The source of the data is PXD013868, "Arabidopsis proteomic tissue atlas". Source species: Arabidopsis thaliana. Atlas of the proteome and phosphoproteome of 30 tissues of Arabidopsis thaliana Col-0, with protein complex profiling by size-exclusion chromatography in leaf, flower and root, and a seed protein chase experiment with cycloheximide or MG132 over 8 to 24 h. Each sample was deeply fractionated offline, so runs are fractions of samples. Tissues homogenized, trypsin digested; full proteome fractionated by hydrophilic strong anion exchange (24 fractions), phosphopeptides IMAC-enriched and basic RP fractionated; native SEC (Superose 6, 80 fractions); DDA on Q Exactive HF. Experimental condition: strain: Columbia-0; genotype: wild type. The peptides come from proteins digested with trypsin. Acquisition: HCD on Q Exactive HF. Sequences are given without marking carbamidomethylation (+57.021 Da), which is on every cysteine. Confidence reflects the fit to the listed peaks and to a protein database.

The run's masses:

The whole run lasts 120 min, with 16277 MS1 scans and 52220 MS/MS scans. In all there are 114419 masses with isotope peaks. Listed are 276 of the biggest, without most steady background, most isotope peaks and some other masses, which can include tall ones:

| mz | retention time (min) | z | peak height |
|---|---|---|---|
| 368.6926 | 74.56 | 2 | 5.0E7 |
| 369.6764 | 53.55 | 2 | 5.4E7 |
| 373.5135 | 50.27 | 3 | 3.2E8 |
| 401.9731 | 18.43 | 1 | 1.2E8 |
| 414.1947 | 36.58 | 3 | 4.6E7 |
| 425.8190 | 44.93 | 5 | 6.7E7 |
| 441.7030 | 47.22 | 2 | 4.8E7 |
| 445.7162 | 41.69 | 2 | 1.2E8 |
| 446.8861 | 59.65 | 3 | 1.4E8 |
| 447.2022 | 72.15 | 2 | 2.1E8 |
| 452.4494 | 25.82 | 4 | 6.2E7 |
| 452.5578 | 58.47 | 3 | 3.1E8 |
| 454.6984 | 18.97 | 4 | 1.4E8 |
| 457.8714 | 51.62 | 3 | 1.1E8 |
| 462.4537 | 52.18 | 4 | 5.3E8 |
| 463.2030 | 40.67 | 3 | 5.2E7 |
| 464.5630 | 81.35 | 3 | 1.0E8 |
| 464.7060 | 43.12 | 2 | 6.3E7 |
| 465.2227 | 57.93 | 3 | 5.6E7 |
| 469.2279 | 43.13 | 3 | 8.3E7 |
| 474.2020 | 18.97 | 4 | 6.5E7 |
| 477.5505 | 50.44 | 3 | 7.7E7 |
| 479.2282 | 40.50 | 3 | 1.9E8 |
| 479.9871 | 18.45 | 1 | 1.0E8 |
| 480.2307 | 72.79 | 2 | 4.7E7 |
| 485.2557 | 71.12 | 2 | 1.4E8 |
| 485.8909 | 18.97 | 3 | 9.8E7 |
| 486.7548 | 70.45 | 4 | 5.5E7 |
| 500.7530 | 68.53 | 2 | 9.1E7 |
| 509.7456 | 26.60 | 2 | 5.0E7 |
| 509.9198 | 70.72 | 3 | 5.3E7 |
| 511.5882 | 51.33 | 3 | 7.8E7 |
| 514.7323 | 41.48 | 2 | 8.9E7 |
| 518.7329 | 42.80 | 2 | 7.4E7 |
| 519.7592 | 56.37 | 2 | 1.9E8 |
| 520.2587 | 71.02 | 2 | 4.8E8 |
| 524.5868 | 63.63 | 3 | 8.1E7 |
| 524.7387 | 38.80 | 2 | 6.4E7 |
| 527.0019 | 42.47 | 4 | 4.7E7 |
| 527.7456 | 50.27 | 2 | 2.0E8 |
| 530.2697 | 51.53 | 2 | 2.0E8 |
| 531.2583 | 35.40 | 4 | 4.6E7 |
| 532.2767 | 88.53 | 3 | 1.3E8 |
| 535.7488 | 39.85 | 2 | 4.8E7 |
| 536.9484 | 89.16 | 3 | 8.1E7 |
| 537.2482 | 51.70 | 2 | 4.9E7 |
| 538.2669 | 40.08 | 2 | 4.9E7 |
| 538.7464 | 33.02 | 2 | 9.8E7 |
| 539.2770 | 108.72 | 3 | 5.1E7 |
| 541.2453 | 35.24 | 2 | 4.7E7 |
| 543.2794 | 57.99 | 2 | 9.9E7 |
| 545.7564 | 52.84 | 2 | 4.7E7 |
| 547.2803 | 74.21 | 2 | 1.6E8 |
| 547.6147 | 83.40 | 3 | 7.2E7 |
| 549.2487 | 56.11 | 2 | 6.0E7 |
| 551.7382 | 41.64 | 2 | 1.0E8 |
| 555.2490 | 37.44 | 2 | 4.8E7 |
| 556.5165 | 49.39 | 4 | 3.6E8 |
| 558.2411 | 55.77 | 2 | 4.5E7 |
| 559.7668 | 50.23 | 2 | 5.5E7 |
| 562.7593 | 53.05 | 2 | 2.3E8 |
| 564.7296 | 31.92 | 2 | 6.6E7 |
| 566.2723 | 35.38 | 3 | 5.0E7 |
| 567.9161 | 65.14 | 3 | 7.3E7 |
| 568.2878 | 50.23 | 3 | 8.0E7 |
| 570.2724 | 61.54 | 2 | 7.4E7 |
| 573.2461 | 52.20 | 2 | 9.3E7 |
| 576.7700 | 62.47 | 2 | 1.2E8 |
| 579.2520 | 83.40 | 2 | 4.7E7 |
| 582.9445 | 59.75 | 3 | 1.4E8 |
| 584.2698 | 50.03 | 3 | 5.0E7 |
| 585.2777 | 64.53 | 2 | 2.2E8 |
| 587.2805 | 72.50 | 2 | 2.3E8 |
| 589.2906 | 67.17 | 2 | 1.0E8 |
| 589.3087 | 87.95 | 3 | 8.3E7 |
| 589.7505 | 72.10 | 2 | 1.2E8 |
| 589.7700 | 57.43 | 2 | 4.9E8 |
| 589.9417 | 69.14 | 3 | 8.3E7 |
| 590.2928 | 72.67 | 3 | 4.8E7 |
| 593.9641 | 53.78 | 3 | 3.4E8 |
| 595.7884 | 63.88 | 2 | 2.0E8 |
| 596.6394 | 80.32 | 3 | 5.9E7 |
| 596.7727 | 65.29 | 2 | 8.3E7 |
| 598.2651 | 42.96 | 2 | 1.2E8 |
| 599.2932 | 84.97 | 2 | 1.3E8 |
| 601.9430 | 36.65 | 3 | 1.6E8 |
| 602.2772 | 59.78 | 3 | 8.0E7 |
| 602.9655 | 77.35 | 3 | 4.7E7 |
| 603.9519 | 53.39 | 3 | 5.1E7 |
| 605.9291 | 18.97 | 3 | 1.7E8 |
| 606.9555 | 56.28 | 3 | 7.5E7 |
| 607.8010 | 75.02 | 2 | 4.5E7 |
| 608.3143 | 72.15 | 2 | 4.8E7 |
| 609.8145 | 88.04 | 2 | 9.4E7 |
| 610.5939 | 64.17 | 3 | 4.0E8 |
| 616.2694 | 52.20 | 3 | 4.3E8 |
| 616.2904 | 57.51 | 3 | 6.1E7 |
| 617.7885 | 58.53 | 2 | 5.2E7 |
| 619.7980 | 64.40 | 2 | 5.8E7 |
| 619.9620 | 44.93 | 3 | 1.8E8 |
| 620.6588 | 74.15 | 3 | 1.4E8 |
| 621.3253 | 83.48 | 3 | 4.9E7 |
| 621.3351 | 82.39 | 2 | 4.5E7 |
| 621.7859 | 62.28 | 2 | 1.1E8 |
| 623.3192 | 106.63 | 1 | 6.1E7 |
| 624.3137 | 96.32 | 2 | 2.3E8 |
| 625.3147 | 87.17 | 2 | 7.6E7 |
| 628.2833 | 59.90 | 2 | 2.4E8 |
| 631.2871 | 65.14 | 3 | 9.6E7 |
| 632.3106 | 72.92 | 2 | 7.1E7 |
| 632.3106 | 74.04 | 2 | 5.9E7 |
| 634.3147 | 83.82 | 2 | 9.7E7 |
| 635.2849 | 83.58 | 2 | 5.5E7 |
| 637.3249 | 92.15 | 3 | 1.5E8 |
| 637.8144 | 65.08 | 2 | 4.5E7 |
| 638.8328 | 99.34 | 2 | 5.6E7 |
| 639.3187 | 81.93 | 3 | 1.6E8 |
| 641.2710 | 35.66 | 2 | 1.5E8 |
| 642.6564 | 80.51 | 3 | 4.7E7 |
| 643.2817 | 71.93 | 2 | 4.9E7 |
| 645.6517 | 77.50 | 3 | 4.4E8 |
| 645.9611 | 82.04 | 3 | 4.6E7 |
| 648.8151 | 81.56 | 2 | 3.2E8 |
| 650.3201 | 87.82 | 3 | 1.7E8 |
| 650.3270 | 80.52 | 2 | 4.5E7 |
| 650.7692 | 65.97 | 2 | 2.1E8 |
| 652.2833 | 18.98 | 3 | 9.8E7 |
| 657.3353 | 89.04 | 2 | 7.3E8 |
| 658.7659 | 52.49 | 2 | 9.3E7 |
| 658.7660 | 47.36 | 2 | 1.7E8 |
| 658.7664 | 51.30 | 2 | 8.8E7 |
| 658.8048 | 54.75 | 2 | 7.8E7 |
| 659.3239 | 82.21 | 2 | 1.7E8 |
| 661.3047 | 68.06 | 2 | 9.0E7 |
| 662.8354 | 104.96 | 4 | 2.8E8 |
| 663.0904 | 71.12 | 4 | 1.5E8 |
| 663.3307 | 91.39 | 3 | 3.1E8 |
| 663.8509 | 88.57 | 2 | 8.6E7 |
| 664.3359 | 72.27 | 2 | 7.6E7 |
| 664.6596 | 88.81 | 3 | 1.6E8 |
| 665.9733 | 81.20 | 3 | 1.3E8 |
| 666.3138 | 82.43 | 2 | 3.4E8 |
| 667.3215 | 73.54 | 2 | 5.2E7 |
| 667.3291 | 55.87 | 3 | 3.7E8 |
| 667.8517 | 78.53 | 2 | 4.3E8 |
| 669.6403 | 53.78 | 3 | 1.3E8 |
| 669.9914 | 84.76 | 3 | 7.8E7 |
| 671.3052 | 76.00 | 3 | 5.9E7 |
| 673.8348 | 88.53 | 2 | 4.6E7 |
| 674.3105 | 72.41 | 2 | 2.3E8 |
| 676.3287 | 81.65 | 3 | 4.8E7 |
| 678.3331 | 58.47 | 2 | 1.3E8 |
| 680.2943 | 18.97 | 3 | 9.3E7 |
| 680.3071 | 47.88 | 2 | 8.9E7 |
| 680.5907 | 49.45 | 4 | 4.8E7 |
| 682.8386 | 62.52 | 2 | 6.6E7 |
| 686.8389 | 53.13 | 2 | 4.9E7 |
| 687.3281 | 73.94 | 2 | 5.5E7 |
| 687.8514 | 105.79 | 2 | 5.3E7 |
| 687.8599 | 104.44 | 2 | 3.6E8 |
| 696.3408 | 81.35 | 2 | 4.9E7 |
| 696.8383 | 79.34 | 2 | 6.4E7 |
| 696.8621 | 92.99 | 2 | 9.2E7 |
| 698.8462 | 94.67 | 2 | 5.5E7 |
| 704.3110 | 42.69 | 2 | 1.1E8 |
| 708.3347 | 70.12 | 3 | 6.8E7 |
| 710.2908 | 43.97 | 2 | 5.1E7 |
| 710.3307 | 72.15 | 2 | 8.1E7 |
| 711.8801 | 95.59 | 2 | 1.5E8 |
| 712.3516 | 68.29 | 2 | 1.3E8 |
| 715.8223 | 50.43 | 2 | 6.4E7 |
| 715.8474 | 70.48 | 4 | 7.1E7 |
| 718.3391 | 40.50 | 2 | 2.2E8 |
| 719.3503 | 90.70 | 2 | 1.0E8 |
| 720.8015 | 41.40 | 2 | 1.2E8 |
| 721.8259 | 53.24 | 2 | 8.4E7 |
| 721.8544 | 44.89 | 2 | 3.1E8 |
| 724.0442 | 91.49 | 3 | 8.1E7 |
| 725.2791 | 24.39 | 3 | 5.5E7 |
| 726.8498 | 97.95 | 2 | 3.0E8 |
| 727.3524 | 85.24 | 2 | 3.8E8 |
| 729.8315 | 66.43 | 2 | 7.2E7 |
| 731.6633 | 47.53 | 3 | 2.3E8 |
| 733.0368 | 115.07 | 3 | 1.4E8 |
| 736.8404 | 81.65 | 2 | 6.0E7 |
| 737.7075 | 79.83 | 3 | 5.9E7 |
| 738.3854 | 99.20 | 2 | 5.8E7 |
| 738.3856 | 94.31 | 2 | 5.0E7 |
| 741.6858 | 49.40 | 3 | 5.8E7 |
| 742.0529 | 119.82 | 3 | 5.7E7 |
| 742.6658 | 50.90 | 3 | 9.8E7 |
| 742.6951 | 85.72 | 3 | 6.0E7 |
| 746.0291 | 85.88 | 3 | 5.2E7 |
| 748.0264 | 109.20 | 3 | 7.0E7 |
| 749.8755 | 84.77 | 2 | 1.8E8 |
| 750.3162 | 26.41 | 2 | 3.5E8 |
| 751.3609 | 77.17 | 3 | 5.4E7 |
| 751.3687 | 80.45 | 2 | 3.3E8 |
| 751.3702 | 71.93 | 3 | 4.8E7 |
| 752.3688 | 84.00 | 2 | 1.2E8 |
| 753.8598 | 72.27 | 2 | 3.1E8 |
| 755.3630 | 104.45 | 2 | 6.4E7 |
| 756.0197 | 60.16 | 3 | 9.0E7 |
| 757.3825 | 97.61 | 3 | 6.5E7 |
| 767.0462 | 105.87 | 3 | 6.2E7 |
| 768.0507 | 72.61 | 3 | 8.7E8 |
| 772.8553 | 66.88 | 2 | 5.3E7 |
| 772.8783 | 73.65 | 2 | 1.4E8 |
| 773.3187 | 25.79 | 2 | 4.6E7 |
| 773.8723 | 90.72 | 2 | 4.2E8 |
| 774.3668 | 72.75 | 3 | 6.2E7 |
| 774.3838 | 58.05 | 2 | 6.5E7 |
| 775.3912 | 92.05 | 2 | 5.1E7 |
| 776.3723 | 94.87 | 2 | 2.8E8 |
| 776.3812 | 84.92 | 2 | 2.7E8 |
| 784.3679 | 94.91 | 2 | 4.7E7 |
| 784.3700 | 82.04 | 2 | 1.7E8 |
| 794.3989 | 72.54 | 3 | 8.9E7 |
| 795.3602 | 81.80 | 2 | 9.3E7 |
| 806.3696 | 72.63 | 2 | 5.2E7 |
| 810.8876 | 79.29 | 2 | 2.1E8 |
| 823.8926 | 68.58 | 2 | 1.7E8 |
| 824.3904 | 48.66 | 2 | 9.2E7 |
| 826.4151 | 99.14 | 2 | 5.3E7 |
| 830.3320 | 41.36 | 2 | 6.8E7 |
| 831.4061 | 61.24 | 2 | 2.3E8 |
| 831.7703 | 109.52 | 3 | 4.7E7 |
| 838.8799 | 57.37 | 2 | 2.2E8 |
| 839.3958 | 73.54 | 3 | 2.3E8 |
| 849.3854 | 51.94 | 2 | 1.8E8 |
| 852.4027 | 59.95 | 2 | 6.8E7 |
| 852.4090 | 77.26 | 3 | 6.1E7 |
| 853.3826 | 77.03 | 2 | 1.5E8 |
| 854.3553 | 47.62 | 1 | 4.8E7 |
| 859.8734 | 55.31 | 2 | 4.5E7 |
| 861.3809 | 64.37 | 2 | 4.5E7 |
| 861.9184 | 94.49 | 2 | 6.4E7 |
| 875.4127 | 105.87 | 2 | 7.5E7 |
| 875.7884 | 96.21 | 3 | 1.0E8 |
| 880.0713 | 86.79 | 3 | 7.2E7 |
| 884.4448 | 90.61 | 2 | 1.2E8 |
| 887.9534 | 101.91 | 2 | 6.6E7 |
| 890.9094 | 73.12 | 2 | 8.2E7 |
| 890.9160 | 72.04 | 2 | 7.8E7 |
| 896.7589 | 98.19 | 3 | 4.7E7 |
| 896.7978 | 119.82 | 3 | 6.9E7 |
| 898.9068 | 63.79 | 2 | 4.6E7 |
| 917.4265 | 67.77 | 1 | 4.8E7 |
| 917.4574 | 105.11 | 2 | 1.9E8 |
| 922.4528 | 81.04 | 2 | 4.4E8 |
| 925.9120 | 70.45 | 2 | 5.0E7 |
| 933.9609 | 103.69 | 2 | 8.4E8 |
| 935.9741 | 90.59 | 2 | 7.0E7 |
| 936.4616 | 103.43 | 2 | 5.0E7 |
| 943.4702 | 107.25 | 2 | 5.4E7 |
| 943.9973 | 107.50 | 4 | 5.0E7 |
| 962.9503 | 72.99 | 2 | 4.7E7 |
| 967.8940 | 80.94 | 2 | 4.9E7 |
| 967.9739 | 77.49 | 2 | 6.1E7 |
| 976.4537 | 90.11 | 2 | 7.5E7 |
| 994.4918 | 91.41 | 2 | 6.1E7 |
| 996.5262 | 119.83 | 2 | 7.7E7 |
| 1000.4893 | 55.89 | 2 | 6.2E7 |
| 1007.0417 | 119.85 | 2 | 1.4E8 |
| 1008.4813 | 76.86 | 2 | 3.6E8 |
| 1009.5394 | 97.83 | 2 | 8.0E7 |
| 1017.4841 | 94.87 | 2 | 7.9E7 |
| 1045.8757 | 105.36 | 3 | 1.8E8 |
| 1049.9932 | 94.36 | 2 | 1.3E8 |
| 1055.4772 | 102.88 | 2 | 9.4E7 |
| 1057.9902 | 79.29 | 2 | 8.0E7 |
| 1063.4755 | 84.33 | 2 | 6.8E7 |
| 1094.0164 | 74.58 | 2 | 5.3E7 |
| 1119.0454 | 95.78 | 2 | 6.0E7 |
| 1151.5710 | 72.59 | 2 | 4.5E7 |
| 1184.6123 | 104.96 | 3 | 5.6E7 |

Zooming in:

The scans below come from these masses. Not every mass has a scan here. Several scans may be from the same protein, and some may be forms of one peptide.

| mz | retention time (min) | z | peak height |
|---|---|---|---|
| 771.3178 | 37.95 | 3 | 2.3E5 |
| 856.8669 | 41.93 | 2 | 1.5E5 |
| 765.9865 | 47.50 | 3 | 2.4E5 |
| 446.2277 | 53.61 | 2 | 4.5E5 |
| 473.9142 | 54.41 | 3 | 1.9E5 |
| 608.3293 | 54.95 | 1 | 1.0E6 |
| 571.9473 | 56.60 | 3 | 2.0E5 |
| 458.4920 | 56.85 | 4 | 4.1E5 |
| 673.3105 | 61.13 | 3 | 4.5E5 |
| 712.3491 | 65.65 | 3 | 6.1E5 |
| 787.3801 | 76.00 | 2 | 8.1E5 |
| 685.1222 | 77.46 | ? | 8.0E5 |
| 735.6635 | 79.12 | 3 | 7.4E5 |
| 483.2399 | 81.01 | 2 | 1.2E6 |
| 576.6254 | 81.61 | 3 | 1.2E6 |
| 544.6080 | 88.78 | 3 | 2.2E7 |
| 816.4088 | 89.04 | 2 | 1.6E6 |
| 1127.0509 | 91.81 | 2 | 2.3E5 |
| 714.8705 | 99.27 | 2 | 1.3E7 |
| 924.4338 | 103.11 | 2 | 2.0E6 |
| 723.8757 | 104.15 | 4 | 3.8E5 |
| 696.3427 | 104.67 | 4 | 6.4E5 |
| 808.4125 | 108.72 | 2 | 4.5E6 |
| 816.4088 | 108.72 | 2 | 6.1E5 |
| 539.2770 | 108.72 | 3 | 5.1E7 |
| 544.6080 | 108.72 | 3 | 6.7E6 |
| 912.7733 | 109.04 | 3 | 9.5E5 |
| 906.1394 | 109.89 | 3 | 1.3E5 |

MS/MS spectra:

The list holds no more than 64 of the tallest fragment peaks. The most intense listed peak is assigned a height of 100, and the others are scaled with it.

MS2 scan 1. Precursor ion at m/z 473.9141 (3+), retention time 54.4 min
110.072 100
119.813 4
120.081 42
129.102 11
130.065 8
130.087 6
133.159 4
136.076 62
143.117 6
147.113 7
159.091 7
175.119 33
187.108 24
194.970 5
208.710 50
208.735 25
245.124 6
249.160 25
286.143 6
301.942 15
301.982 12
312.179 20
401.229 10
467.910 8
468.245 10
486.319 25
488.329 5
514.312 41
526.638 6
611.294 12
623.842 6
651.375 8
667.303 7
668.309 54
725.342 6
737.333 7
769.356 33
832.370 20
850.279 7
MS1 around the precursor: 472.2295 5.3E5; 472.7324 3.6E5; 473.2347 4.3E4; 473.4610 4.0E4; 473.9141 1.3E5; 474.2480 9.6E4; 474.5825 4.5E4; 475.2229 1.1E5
Match: RPFLHTGSWYR - 50% / RPFIHTGSWYR - 50%
Leucine and isoleucine cannot be told apart here.
Peak annotations (top candidate): 175.119 (y1); 611.294 (y4); 668.309 (y5); 769.356 (y6); 401.229 (b3); 514.312 (b4); 651.375 (b5); 486.319 (a4); 467.910 (precursor-H2O^3); 468.245 (precursor-NH3^3); 110.072 (immonium H); 120.081 (immonium F); 136.076 (immonium Y); 159.091 (immonium W)

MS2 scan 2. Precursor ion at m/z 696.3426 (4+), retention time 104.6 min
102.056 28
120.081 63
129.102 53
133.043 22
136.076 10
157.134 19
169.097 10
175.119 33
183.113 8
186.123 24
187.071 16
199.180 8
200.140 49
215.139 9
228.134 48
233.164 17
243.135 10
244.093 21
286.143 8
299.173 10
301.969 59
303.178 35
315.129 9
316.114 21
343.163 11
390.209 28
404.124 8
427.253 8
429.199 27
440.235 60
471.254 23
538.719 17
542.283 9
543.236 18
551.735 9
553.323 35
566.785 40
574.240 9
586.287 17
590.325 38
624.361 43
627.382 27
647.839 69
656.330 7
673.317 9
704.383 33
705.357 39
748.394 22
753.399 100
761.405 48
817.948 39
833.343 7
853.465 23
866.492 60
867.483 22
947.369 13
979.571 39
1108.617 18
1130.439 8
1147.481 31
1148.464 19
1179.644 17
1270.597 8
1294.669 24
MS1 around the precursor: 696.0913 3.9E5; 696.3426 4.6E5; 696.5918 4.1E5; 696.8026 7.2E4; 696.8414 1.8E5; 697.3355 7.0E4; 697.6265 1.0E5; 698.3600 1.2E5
Match: GKDGLN(+0.98)SCNEALNIDAELIEALHQR as its M+1 isotope - 90%
Peak annotations: 175.119 (y1); 303.178 (y2); 440.235 (y3); 553.323 (y4); 624.361 (y5); 753.399 (y6); 866.492 (y7); 979.571 (y8); 1108.617 (y9); 1179.644 (y10); 590.325 (y10^2); 1294.669 (y11); 647.839 (y11^2); 704.383 (y12^2); 761.405 (y13^2); 817.948 (y14^2); 853.465 (y15^2); 186.123 (b2); 471.254 (b5); 586.287 (b6); 673.317 (b7); 833.343 (b8); 538.719 (b10^2); 1147.481 (b11); 574.240 (b11^2); 169.097 (b2-NH3); 1130.439 (b11-NH3); 187.071 (int(DA)); 200.140 (int(LN-CO)); 215.139 (int(EL-CO)); 228.134 (int(LN)); 243.135 (int(EL)); 244.093 (int(NE)); 299.173 (int(ALN)); 315.129 (int(NEA)); 316.114 (int(DAE)); 343.163 (int(NID)); 404.124 (int(CNE)); 427.253 (int(AELI)); 429.199 (int(IDAE)); 102.056 (immonium E); 133.043 (immonium C(cam))

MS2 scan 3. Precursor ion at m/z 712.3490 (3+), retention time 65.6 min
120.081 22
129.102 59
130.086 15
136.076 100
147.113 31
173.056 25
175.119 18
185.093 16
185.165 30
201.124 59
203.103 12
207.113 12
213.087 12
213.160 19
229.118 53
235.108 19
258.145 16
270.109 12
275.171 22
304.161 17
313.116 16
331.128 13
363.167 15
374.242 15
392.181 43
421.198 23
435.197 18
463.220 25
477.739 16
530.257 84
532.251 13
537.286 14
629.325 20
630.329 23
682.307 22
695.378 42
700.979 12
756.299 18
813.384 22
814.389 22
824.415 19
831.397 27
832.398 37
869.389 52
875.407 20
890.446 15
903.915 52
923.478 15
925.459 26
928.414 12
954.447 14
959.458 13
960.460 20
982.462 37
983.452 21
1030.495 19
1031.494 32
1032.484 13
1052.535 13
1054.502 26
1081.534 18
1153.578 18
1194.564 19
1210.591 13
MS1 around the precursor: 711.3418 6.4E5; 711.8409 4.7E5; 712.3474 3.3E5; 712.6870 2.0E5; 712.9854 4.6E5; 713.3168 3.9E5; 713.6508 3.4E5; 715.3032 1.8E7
Match: IQDHDM(+15.99)LLVETEGTYVQK - 99%
Peak annotations: 147.113 (y1); 275.171 (y2); 374.242 (y3); 695.378 (y6); 824.415 (y7); 925.459 (y8); 1054.502 (y9); 1153.578 (y10); 756.299 (b6); 869.389 (b7); 435.197 (b7^2); 982.462 (b8); 1081.534 (b9); 1210.591 (b10); 129.102 (y1-H2O); 130.086 (y1-NH3); 258.145 (y2-NH3); 136.076 (immonium Y)

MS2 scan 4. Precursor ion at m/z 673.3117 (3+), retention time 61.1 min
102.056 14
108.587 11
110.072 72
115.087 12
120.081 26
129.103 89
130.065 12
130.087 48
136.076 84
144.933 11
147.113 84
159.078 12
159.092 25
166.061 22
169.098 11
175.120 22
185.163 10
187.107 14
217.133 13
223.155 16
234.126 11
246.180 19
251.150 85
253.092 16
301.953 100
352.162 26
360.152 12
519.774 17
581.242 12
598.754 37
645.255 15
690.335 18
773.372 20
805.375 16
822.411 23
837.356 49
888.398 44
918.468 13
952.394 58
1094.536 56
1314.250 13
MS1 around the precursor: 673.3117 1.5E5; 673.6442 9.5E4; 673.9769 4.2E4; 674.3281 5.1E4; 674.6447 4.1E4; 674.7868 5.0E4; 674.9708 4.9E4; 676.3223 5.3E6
Match: VDHLKDNPFDM(+15.99)DDDVVK - 90%
Peak annotations: 147.113 (y1); 246.180 (y2); 690.335 (y6); 837.356 (y7); 952.394 (y8); 598.754 (y10^2); 352.162 (b3); 822.411 (b7); 129.103 (y1-H2O); 130.087 (y1-NH3); 773.372 (y7-CH4SO); 888.398 (y8-CH4SO); 805.375 (b7-NH3); 187.107 (a2); 110.072 (immonium H); 120.081 (immonium F)

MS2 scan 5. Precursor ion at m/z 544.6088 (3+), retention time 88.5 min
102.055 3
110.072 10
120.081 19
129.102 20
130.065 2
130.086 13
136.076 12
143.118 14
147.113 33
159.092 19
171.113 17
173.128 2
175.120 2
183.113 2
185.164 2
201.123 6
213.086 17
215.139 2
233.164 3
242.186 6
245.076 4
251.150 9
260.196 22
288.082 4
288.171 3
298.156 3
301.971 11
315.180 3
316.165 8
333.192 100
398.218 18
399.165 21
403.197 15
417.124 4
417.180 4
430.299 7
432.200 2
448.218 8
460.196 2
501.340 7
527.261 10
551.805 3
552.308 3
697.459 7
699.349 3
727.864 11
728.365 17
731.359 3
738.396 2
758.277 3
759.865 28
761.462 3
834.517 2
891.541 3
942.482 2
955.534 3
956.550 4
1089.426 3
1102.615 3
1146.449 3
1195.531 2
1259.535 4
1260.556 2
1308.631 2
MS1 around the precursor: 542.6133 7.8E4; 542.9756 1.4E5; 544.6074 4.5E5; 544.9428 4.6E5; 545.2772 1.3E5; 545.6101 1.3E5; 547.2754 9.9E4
Match: LGDDEFGHM(+15.99)LAGILK - 99%
Peak annotations: 147.113 (y1); 260.196 (y2); 430.299 (y4); 501.340 (y5); 761.462 (y7); 955.534 (y9); 1102.615 (y10); 551.805 (y10^2); 731.359 (y13^2); 759.865 (y14^2); 171.113 (b2); 1259.535 (b12); 129.102 (y1-H2O); 130.086 (y1-NH3); 242.186 (y2-H2O); 697.459 (y7-CH4SO); 834.517 (y8-CH4SO); 891.541 (y9-CH4SO); 727.864 (y14-CH4SO^2); 1195.531 (b12-CH4SO); 143.118 (a2); 288.082 (int(GDD)); 417.124 (int(GDDE)); 102.055 (immonium E); 110.072 (immonium H); 120.081 (immonium F); 552.308 (y10^2 13C); 728.365 (y14-CH4SO^2 13C)

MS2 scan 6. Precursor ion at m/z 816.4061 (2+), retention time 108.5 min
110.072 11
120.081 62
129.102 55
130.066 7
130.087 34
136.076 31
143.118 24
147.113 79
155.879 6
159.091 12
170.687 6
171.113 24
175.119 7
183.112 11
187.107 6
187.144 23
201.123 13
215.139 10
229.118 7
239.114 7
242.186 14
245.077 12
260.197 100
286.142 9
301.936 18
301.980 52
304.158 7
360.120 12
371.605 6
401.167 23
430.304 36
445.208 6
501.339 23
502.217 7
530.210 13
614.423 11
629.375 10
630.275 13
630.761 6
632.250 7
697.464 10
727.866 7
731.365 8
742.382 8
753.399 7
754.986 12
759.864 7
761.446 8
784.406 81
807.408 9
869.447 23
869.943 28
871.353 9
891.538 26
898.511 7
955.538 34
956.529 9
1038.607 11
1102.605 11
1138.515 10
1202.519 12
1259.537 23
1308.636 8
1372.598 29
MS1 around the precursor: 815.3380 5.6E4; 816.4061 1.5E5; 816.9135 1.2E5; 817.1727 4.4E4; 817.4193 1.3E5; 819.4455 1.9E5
Same neutral mass as scan 5, at another charge, but 20 min later. The peaks in common include scan 5's y2, y4, y5, y7, y9, y10, y13^2 and y14^2.
Match: LGDDEFGHM(+15.99)LAGILK - 99%
Peak annotations: 147.113 (y1); 260.197 (y2); 430.304 (y4); 501.339 (y5); 614.423 (y6); 761.446 (y7); 898.511 (y8); 955.538 (y9); 1102.605 (y10); 731.365 (y13^2); 759.864 (y14^2); 171.113 (b2); 286.142 (b3); 401.167 (b4); 530.210 (b5); 871.353 (b8); 1202.519 (b11); 1259.537 (b12); 630.275 (b12^2); 1372.598 (b13); 129.102 (y1-H2O); 130.087 (y1-NH3); 242.186 (y2-H2O); 697.464 (y7-CH4SO); 891.538 (y9-CH4SO); 1038.607 (y10-CH4SO); 727.866 (y14-CH4SO^2); 1138.515 (b11-CH4SO); 143.118 (a2); 502.217 (a5); 784.406 (precursor-CH4SO^2); 807.408 (precursor-H2O^2); 245.077 (int(DE)); 110.072 (immonium H); 120.081 (immonium F)

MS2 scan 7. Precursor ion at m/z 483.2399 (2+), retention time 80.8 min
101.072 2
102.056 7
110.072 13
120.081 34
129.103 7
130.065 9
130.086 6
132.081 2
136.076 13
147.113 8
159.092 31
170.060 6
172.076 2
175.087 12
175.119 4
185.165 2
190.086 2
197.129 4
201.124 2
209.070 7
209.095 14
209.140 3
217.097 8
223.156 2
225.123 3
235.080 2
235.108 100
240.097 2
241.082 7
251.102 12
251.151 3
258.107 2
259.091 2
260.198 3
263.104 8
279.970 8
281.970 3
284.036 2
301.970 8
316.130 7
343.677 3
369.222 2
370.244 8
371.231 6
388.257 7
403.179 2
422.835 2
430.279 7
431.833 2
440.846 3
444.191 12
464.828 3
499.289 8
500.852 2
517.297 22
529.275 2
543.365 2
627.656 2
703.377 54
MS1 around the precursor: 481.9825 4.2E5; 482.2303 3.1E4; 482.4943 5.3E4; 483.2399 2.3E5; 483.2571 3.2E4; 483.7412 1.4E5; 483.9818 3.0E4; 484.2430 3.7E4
Match: DFWEQIK - 99%
Peak annotations: 147.113 (y1); 260.198 (y2); 388.257 (y3); 517.297 (y4); 703.377 (y5); 263.104 (b2); 129.103 (y1-H2O); 130.086 (y1-NH3); 370.244 (y3-H2O); 371.231 (y3-NH3); 499.289 (y4-H2O); 343.677 (y5-NH3^2); 235.108 (a2); 240.097 (int(EQ-H2O)); 258.107 (int(EQ)); 316.130 (int(WE)); 444.191 (int(WEQ)); 101.072 (immonium Q); 102.056 (immonium E); 120.081 (immonium F); 159.092 (immonium W)

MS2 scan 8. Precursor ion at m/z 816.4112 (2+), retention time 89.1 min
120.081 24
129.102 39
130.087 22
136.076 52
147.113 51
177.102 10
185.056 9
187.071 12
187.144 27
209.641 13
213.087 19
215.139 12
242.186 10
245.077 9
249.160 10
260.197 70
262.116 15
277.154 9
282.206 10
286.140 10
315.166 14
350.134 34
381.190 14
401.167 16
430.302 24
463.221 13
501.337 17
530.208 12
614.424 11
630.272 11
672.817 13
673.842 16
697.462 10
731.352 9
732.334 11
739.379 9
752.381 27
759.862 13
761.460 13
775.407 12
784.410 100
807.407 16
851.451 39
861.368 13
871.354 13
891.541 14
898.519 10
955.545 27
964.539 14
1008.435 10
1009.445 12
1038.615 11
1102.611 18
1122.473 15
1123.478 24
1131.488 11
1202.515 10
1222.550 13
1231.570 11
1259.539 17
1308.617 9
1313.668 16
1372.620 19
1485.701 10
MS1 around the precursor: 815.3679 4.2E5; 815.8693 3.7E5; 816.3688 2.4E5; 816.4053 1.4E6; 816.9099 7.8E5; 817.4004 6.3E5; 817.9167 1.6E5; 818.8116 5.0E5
Same neutral mass as scan 5, in a different charge state. Recurring here: that scan's y2, y4, y5, y7, y9, y10, y13^2 and y14^2.
Match: LGDDEFGHM(+15.99)LAGILK - 99%
Peak annotations: 147.113 (y1); 260.197 (y2); 430.302 (y4); 501.337 (y5); 614.424 (y6); 761.460 (y7); 898.519 (y8); 955.545 (y9); 1102.611 (y10); 673.842 (y12^2); 731.352 (y13^2); 759.862 (y14^2); 286.140 (b3); 401.167 (b4); 530.208 (b5); 871.354 (b8); 1202.515 (b11); 1259.539 (b12); 630.272 (b12^2); 1372.620 (b13); 1485.701 (b14); 129.102 (y1-H2O); 130.087 (y1-NH3); 242.186 (y2-H2O); 697.462 (y7-CH4SO); 891.541 (y9-CH4SO); 1038.615 (y10-CH4SO); 1308.617 (b13-CH4SO); 784.410 (precursor-CH4SO^2); 807.407 (precursor-H2O^2); 120.081 (immonium F)

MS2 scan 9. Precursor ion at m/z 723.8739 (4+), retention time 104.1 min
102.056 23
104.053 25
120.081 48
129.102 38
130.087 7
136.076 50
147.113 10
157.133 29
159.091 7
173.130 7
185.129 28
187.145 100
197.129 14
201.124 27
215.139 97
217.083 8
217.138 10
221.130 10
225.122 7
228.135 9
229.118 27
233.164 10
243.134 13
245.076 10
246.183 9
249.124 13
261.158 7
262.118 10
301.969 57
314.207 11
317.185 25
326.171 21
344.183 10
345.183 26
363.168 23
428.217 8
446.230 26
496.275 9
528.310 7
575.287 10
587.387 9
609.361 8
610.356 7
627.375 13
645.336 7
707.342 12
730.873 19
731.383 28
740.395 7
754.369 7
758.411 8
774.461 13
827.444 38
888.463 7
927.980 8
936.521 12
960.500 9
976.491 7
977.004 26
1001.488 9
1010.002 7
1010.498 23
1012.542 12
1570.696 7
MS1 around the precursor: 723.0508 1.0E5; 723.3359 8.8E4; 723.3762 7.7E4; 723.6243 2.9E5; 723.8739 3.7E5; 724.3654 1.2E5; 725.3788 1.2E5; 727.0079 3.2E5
Match: IAIETVMIDESN(+0.98)LADYVGKPVFHAEK as its M+2 isotope - 50% / IAIETVMIDESNLADYVGKPVFHAEK as its M+3 isotope - 40%
Deamidation and a 13C precursor both add about 1 Da.
Peak annotations (top candidate): 147.113 (y1); 827.444 (y7); 1012.542 (y9); 730.873 (y13^2); 888.463 (y16^2); 1010.498 (y18^2); 185.129 (b2); 528.310 (b5); 627.375 (b6); 758.411 (b7); 129.102 (y1-H2O); 130.087 (y1-NH3); 1001.488 (y18-H2O^2); 609.361 (b6-H2O); 740.395 (b7-H2O); 157.133 (a2); 326.171 (int(IET-H2O)); 344.183 (int(IET)); 102.056 (immonium E); 104.053 (immonium M); 120.081 (immonium F); 136.076 (immonium Y)

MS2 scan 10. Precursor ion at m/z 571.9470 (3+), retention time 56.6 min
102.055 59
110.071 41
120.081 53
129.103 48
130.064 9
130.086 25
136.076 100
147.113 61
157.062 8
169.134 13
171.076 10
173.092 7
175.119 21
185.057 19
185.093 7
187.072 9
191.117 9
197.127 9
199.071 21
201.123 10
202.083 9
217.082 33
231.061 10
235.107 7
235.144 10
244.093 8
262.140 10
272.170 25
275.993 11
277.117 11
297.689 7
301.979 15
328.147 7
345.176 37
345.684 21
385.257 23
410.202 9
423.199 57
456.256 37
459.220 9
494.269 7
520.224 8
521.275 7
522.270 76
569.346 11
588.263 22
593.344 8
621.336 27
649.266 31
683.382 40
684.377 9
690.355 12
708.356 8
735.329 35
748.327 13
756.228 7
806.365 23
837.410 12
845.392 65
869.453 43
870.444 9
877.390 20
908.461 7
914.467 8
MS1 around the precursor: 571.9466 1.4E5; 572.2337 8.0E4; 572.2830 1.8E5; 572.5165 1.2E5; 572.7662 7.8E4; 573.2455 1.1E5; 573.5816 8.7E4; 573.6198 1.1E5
Match: ARIDLNADPVEEEDK - 99%
Peak annotations: 147.113 (y1); 262.140 (y2); 520.224 (y4); 649.266 (y5); 748.327 (y6); 845.392 (y7); 423.199 (y7^2); 456.256 (b4); 569.346 (b5); 683.382 (b6); 869.453 (b8); 129.103 (y1-H2O); 130.086 (y1-NH3); 735.329 (y13-NH3^2); 102.055 (immonium E)

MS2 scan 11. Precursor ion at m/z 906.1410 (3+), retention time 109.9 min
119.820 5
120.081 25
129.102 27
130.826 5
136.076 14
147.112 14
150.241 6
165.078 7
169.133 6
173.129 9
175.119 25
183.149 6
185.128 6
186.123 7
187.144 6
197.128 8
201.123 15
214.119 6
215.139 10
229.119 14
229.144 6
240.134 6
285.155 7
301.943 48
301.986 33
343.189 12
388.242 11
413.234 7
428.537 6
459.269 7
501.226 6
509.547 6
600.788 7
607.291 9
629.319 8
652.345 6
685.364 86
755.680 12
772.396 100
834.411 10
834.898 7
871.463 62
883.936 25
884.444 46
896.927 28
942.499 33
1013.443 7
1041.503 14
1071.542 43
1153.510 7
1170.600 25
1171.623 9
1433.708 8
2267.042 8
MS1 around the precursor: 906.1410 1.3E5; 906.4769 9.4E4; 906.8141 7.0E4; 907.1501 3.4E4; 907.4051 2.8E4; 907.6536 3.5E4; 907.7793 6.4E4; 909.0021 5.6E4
Match: VEKVDLYEN(+0.98)GTIAIVEAVSPELGNR - 90%
Peak annotations: 175.119 (y1); 459.269 (y4); 685.364 (y6); 343.189 (y6^2); 772.396 (y7); 871.463 (y8); 942.499 (y9); 1071.542 (y10); 1170.600 (y11); 229.119 (b2); 1433.708 (b13); 201.123 (a2); 185.128 (int(IA)); 187.144 (int(TI-CO)); 197.128 (int(TI-H2O)); 215.139 (int(TI)); 285.155 (int(LGN)); 136.076 (immonium Y)

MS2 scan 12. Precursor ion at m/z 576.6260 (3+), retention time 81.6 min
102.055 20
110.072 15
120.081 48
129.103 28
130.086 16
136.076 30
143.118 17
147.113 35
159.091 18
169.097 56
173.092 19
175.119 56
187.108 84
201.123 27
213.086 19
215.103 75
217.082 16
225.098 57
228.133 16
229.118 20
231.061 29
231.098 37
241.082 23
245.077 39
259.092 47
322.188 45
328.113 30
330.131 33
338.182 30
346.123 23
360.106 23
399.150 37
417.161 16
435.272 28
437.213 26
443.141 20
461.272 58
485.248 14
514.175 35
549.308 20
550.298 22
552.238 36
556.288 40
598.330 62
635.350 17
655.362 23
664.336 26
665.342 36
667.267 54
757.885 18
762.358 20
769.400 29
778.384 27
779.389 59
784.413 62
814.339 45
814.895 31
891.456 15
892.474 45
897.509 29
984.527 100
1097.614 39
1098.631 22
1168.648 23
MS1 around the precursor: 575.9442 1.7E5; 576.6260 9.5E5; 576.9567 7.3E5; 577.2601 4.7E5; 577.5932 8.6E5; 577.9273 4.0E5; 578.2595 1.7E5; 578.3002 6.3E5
Match: VDDETALSLWHSNLK - 99%
Peak annotations: 147.113 (y1); 461.272 (y4); 598.330 (y5); 784.413 (y6); 984.527 (y8); 1097.614 (y9); 549.308 (y9^2); 1168.648 (y10); 635.350 (y11^2); 814.895 (y14^2); 215.103 (b2); 330.131 (b3); 129.103 (y1-H2O); 130.086 (y1-NH3); 187.108 (a2); 328.113 (int(DET-H2O)); 346.123 (int(DET)); 360.106 (int(DDE)); 417.161 (int(DETA)); 102.055 (immonium E); 110.072 (immonium H); 159.091 (immonium W)

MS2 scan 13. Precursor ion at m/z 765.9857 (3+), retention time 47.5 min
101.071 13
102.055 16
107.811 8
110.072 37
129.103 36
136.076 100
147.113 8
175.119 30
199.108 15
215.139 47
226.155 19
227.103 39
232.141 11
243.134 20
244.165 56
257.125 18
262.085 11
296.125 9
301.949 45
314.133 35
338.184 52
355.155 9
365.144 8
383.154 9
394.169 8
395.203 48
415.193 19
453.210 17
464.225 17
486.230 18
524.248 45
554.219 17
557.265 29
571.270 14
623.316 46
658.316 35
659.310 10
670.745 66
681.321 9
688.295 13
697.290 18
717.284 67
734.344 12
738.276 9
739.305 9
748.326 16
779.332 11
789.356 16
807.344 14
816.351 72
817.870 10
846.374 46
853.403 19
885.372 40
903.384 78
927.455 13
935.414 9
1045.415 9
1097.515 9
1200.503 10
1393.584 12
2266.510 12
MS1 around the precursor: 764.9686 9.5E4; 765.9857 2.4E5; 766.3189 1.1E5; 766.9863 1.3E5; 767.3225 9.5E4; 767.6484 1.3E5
Match: HASEEYVSPESSM(+15.99)GMTAASAHT - 99%
Peak annotations: 257.125 (y2); 415.193 (y4); 486.230 (y5); 557.265 (y6); 658.316 (y7); 789.356 (y8); 846.374 (y9); 1393.584 (y14); 697.290 (y14^2); 554.219 (b5); 717.284 (b6); 816.351 (b7); 903.384 (b8); 102.055 (y1-H2O); 885.372 (b8-H2O); 199.108 (int(PE-CO)); 227.103 (int(PE)); 296.125 (int(SPE-H2O)); 314.133 (int(SPE)); 110.072 (immonium H); 136.076 (immonium Y)

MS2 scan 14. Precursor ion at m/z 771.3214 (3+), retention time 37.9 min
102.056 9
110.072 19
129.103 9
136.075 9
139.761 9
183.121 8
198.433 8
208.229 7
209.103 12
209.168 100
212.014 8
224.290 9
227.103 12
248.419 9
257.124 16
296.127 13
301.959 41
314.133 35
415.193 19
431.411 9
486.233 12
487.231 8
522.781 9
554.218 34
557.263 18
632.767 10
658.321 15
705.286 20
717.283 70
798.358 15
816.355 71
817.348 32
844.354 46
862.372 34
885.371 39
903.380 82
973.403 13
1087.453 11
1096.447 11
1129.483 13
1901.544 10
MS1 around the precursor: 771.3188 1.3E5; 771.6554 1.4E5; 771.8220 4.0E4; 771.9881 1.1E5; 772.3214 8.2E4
Compared with scan 13, the neutral mass is about 16.01 Da heavier. Recurring here: that scan's b6, b7, b8, y2, y4, y5, y6 and y7. Moved by the same mass, divided by the ion's charge: that scan's y9 to 862.372, y14^2 to 705.286.
Match: HASEEYVSPESSM(+15.99)GM(+15.99)TAASAHT - 99%
Peak annotations: 257.124 (y2); 415.193 (y4); 486.233 (y5); 557.263 (y6); 658.321 (y7); 862.372 (y9); 1096.447 (y11); 705.286 (y14^2); 209.103 (b2); 554.218 (b5); 717.283 (b6); 816.355 (b7); 903.380 (b8); 1129.483 (b10); 102.056 (y1-H2O); 844.354 (y9-H2O); 885.371 (b8-H2O); 227.103 (int(PE)); 314.133 (int(SPE)); 110.072 (immonium H); 136.075 (immonium Y)

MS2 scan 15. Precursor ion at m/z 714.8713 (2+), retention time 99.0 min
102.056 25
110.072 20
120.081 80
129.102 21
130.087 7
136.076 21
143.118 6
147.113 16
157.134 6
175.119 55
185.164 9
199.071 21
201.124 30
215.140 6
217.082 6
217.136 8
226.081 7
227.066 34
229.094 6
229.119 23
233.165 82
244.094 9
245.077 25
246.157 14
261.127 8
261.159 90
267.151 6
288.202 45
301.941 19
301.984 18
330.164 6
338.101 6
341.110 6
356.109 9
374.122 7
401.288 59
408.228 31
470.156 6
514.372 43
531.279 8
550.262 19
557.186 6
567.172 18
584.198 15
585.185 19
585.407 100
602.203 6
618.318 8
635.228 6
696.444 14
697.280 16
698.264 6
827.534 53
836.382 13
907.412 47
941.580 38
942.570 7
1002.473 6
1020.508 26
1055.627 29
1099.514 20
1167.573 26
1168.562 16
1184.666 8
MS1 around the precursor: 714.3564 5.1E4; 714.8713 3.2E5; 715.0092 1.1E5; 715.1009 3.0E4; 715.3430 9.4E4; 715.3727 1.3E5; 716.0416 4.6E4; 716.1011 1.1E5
Match: EDENNLEALLLR - 99%
Peak annotations: 175.119 (y1); 288.202 (y2); 401.288 (y3); 514.372 (y4); 585.407 (y5); 827.534 (y7); 941.580 (y8); 1055.627 (y9); 1184.666 (y10); 245.077 (b2); 374.122 (b3); 602.203 (b5); 696.444 (y6-H2O); 227.066 (b2-H2O); 356.109 (b3-H2O); 470.156 (b4-H2O); 584.198 (b5-H2O); 585.185 (b5-NH3); 697.280 (b6-H2O); 698.264 (b6-NH3); 102.056 (a1); 217.082 (a2); 226.081 (int(EN-H2O)); 229.094 (int(NN)); 244.094 (int(EN))

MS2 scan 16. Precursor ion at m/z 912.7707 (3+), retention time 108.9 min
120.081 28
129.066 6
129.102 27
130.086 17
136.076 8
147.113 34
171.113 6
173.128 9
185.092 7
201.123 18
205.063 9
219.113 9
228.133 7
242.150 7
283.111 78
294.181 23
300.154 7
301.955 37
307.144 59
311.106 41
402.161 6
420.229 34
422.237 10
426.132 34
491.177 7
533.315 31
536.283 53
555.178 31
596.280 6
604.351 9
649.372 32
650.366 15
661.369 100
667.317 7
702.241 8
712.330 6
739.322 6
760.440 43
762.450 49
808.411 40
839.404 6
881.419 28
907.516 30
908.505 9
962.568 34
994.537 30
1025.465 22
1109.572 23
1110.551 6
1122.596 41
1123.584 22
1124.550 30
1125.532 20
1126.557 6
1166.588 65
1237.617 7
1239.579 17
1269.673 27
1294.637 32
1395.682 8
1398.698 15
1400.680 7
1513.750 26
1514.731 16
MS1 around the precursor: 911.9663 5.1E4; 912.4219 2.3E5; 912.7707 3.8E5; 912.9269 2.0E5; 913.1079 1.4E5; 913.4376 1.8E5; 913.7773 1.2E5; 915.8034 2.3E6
Match: GSVDPFHVDAVDTTGAGDSFVGALLCK as its M+1 isotope - 99%
Peak annotations: 147.113 (y1); 307.144 (y2); 420.229 (y3); 533.315 (y4); 604.351 (y5); 661.369 (y6); 760.440 (y7); 907.516 (y8); 994.537 (y9); 1109.572 (y10); 1166.588 (y11); 1237.617 (y12); 1294.637 (y13); 1395.682 (y14); 839.404 (b8); 1025.465 (b10); 1124.550 (b11); 1239.579 (b12); 129.102 (y1-H2O); 130.086 (y1-NH3); 712.330 (b14-H2O^2); 129.066 (int(GA)); 171.113 (int(AV)); 228.133 (int(VGA)); 242.150 (int(GAL)); 596.280 (int(PFHVD)); 667.317 (int(PFHVDA)); 120.081 (immonium F)

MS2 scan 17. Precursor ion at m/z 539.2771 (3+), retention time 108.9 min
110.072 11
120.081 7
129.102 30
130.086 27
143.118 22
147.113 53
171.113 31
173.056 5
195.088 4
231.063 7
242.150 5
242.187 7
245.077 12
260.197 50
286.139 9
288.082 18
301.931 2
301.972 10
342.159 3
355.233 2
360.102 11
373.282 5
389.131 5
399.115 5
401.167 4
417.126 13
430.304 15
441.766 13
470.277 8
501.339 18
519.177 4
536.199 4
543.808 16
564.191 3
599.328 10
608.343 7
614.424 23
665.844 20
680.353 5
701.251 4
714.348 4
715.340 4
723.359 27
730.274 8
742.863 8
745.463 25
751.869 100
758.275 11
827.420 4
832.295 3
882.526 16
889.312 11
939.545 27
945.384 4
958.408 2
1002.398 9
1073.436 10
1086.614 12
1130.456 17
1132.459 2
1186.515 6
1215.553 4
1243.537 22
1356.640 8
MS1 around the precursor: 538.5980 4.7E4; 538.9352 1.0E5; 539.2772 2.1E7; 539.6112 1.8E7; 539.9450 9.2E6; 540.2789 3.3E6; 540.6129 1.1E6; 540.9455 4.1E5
Against scan 6, the neutral mass is about 15.99 Da lighter. Shared peaks include scan 6's b2, b3, b4, y1, y2, y4, y5 and y6. Moved by the same mass: scan 6's b11 to 1186.515, b12 to 1243.537, y7 to 745.463, y8 to 882.526, y9 to 939.545.
Match: LGDDEFGHMLAGILK - 99%
Peak annotations: 147.113 (y1); 260.197 (y2); 373.282 (y3); 430.304 (y4); 501.339 (y5); 614.424 (y6); 745.463 (y7); 882.526 (y8); 441.766 (y8^2); 939.545 (y9); 470.277 (y9^2); 1086.614 (y10); 543.808 (y10^2); 665.844 (y12^2); 723.359 (y13^2); 751.869 (y14^2); 171.113 (b2); 286.139 (b3); 401.167 (b4); 1002.398 (b9); 1186.515 (b11); 1243.537 (b12); 129.102 (y1-H2O); 130.086 (y1-NH3); 242.187 (y2-H2O); 599.328 (y11-H2O^2); 714.348 (y13-H2O^2); 742.863 (y14-H2O^2); 143.118 (a2); 1215.553 (a12); 173.056 (int(GD)); 195.088 (int(GH)); 231.063 (int(DD)); 242.150 (int(LAG)); 245.077 (int(DE)); 288.082 (int(GDD)); 342.159 (int(FGH)); 355.233 (int(LAGI)); 360.102 (int(DDE)); 417.126 (int(GDDE)); 110.072 (immonium H); 120.081 (immonium F)

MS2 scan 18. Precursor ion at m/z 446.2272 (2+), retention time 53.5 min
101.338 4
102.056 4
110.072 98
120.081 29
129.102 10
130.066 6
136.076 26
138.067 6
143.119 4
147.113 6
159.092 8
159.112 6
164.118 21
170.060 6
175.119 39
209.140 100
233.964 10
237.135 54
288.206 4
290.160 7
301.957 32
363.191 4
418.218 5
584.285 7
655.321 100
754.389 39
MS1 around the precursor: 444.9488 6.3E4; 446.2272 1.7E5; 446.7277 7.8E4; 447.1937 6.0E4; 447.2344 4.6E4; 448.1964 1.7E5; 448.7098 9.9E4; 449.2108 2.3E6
Match: HVAFFDR - 98%
Peak annotations: 175.119 (y1); 584.285 (y4); 655.321 (y5); 754.389 (y6); 237.135 (b2); 290.160 (b3-H2O); 209.140 (a2); 110.072 (immonium H); 120.081 (immonium F)

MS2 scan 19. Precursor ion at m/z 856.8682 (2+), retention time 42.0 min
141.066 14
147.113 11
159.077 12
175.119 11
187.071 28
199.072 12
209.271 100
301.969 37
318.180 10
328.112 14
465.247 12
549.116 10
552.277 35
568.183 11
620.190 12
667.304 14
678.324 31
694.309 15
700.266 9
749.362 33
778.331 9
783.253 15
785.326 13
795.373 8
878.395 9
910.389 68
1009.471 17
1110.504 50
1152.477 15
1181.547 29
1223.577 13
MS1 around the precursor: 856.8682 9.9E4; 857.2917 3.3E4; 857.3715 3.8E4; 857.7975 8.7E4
Match: GEEDTATVDQN(+0.98)SFGGGK - 99%
Peak annotations: 147.113 (y1); 318.180 (y4); 465.247 (y5); 552.277 (y6); 667.304 (y7); 795.373 (y8); 910.389 (y9); 1009.471 (y10); 1110.504 (y11); 1181.547 (y12); 187.071 (b2); 778.331 (y8-NH3); 785.326 (b8-H2O); 159.077 (a2)

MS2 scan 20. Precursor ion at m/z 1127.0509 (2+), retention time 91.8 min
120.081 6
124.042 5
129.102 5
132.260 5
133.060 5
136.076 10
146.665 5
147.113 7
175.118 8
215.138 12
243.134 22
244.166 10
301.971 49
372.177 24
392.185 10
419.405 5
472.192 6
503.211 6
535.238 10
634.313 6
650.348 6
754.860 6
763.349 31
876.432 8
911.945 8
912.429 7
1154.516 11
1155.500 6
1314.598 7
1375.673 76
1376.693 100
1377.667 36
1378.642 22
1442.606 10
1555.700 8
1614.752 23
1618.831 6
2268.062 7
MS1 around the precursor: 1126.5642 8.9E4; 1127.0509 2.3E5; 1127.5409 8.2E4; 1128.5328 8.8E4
Match: no peptide assigned

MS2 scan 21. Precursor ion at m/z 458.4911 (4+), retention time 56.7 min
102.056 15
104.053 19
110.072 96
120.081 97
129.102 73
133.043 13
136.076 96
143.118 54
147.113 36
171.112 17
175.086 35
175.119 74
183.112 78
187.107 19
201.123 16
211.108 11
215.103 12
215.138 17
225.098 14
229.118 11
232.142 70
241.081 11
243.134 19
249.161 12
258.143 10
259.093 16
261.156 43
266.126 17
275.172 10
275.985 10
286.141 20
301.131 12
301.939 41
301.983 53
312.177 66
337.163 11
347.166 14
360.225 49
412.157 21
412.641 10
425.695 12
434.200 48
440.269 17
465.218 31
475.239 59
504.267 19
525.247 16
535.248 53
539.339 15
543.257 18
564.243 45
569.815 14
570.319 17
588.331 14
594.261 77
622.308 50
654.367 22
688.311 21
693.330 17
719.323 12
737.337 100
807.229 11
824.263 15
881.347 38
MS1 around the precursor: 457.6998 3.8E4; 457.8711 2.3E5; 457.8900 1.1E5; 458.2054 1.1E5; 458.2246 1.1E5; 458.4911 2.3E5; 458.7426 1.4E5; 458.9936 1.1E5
Match: HQAQEVLEELDVHKR - 98%
Peak annotations: 175.119 (y1); 440.269 (y3); 539.339 (y4); 654.367 (y5); 569.815 (y9^2); 266.126 (b2); 337.163 (b3); 465.218 (b4); 594.261 (b5); 693.330 (b6); 347.166 (b6^2); 504.267 (y8-H2O^2); 102.056 (immonium E); 110.072 (immonium H); 570.319 (y9^2 13C)

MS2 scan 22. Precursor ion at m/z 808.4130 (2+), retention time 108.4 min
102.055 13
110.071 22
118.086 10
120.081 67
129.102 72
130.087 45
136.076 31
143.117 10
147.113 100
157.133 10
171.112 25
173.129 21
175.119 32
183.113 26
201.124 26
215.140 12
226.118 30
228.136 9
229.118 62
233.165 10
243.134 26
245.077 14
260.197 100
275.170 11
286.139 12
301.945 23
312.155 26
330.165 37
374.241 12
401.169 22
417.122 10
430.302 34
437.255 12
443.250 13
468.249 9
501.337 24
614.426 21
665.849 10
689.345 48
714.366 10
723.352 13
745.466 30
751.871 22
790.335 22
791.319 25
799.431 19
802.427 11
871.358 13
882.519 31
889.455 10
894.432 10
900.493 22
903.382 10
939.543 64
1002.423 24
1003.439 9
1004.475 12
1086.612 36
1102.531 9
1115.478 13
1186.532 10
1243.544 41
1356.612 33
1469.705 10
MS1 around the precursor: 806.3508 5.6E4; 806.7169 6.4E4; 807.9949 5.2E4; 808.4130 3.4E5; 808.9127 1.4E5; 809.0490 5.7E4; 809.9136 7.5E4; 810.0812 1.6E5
The same neutral mass as scan 17, in a different charge state and at about the same time. Shared peaks include that scan's y6, y7, y8, y9, y10, y12^2, y13^2 and y14^2.
Match: LGDDEFGHMLAGILK - 99%
Peak annotations: 147.113 (y1); 260.197 (y2); 430.302 (y4); 501.337 (y5); 614.426 (y6); 745.466 (y7); 882.519 (y8); 939.543 (y9); 1086.612 (y10); 665.849 (y12^2); 723.352 (y13^2); 751.871 (y14^2); 171.112 (b2); 286.139 (b3); 401.169 (b4); 871.358 (b8); 1115.478 (b10); 1186.532 (b11); 1243.544 (b12); 1356.612 (b13); 1469.705 (b14); 129.102 (y1-H2O); 130.087 (y1-NH3); 714.366 (y13-H2O^2); 143.117 (a2); 245.077 (int(DE)); 417.122 (int(GDDE)); 102.055 (immonium E); 110.071 (immonium H); 120.081 (immonium F)

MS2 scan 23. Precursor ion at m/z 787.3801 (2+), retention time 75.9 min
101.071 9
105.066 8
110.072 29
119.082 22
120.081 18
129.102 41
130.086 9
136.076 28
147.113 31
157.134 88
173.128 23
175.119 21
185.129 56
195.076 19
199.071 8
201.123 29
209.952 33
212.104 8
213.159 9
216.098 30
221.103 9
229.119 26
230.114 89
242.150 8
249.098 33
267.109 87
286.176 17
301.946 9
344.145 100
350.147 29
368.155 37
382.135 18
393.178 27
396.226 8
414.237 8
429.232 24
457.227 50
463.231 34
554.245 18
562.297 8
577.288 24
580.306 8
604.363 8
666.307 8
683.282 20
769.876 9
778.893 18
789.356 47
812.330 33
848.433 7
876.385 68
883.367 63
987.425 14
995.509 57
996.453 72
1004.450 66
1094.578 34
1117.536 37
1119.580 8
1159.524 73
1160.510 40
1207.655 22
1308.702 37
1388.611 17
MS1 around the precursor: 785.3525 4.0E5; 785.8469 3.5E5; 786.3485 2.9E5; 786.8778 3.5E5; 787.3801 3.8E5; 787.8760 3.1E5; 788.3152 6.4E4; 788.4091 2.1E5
Match: IDDLLQSPDCLER - 99%
Peak annotations: 175.119 (y1); 577.288 (y4); 789.356 (y6); 876.385 (y7); 1004.450 (y8); 1117.536 (y9); 229.119 (b2); 344.145 (b3); 457.227 (b4); 987.425 (y8-NH3); 201.123 (a2); 429.232 (a4); 101.071 (immonium Q)
Likely co-fragmented peptide: EHTLVFEDSISGIK/2 at m/z 787.91, with 147.113 (y1); 267.109 (b2); 368.155 (b3); 580.306 (b5); 604.363 (y6); 848.433 (y8); 995.509 (y9); 1094.578 (y10); 1207.655 (y11); 1308.702 (y12)

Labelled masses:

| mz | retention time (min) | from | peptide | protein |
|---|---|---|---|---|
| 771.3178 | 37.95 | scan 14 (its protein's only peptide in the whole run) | HASEEYVSPESSM(+15.99)GM(+15.99)TAASAHT | AFPH2 (rests on one peptide) |
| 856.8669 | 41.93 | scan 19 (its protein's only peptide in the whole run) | GEEDTATVDQN(+0.98)SFGGGK | PGPS2 (rests on one peptide) |
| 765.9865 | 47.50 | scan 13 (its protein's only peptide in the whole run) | HASEEYVSPESSM(+15.99)GMTAASAHT | AFPH2 (rests on one peptide) |
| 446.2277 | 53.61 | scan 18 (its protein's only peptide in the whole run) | HVAFFDR | PXG5 (or a close relative) (rests on one peptide) |
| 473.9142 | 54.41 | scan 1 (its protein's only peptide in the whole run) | RPFLHTGSWYR (I or L uncertain) | At1g19450 (or a close relative) (rests on one peptide) |
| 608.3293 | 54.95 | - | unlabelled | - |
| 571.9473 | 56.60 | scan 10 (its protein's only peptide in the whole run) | ARIDLNADPVEEEDK | hypothetical protein (A0A654FVT7) (rests on one peptide) |
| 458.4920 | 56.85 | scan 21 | HQAQEVLEELDVHKR | LON1 |
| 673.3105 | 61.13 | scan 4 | VDHLKDNPFDM(+15.99)DDDVVK | LON1 |
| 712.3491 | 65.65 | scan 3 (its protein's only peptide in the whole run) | IQDHDM(+15.99)LLVETEGTYVQK | hypothetical protein (A0A7G2E6B1) (rests on one peptide) |
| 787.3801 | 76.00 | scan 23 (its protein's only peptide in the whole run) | IDDLLQSPDCLER | WNK7 (rests on one peptide) |
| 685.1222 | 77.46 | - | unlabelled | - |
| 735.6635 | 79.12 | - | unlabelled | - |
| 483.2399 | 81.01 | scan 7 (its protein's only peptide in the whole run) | DFWEQIK | hypothetical protein (A0A7G2E8E7) (rests on one peptide) |
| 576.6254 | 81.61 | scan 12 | VDDETALSLWHSNLK | At3g59480 |
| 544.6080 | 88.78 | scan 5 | LGDDEFGHM(+15.99)LAGILK | At3g59480 |
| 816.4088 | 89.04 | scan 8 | LGDDEFGHM(+15.99)LAGILK | At3g59480 |
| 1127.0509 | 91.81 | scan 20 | unlabelled | - |
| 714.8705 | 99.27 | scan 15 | EDENNLEALLLR | P58IPK |
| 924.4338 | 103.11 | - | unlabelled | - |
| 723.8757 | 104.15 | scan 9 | IAIETVMIDESN(+0.98)LADYVGKPVFHAEK as its M+2 isotope (uncertain) | LON1 |
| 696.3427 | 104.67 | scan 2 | GKDGLN(+0.98)SCNEALNIDAELIEALHQR as its M+1 isotope | P58IPK |
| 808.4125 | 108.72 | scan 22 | LGDDEFGHMLAGILK | At3g59480 |
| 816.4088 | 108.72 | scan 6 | LGDDEFGHM(+15.99)LAGILK | At3g59480 |
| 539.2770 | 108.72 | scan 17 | LGDDEFGHMLAGILK | At3g59480 |
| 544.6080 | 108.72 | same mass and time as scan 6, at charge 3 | LGDDEFGHM(+15.99)LAGILK | At3g59480 |
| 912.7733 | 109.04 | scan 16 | GSVDPFHVDAVDTTGAGDSFVGALLCK as its M+1 isotope | At3g59480 |
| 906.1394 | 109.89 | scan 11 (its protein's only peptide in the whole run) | VEKVDLYEN(+0.98)GTIAIVEAVSPELGNR | FTSH8 (rests on one peptide) |

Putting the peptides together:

- Scans 2 and 15: 2 peptides of DnaJ protein P58IPK homolog (P58IPK, Q9LYW9). These scans cover residues 194-205 and 299-323 of its 482 residues.
- Scans 4, 9 and 21: 3 peptides of Lon protease homolog 1, mitochondrial (LON1, P93655). These scans cover residues 215-231, 283-297 and 722-747 of its 940 residues.
- Scans 5, 6, 8, 12, 16, 17 and 22: 3 peptides of Probable fructokinase-4 (At3g59480, Q9M1B9). These scans cover residues 64-78, 215-229 and 249-275 of its 326 residues.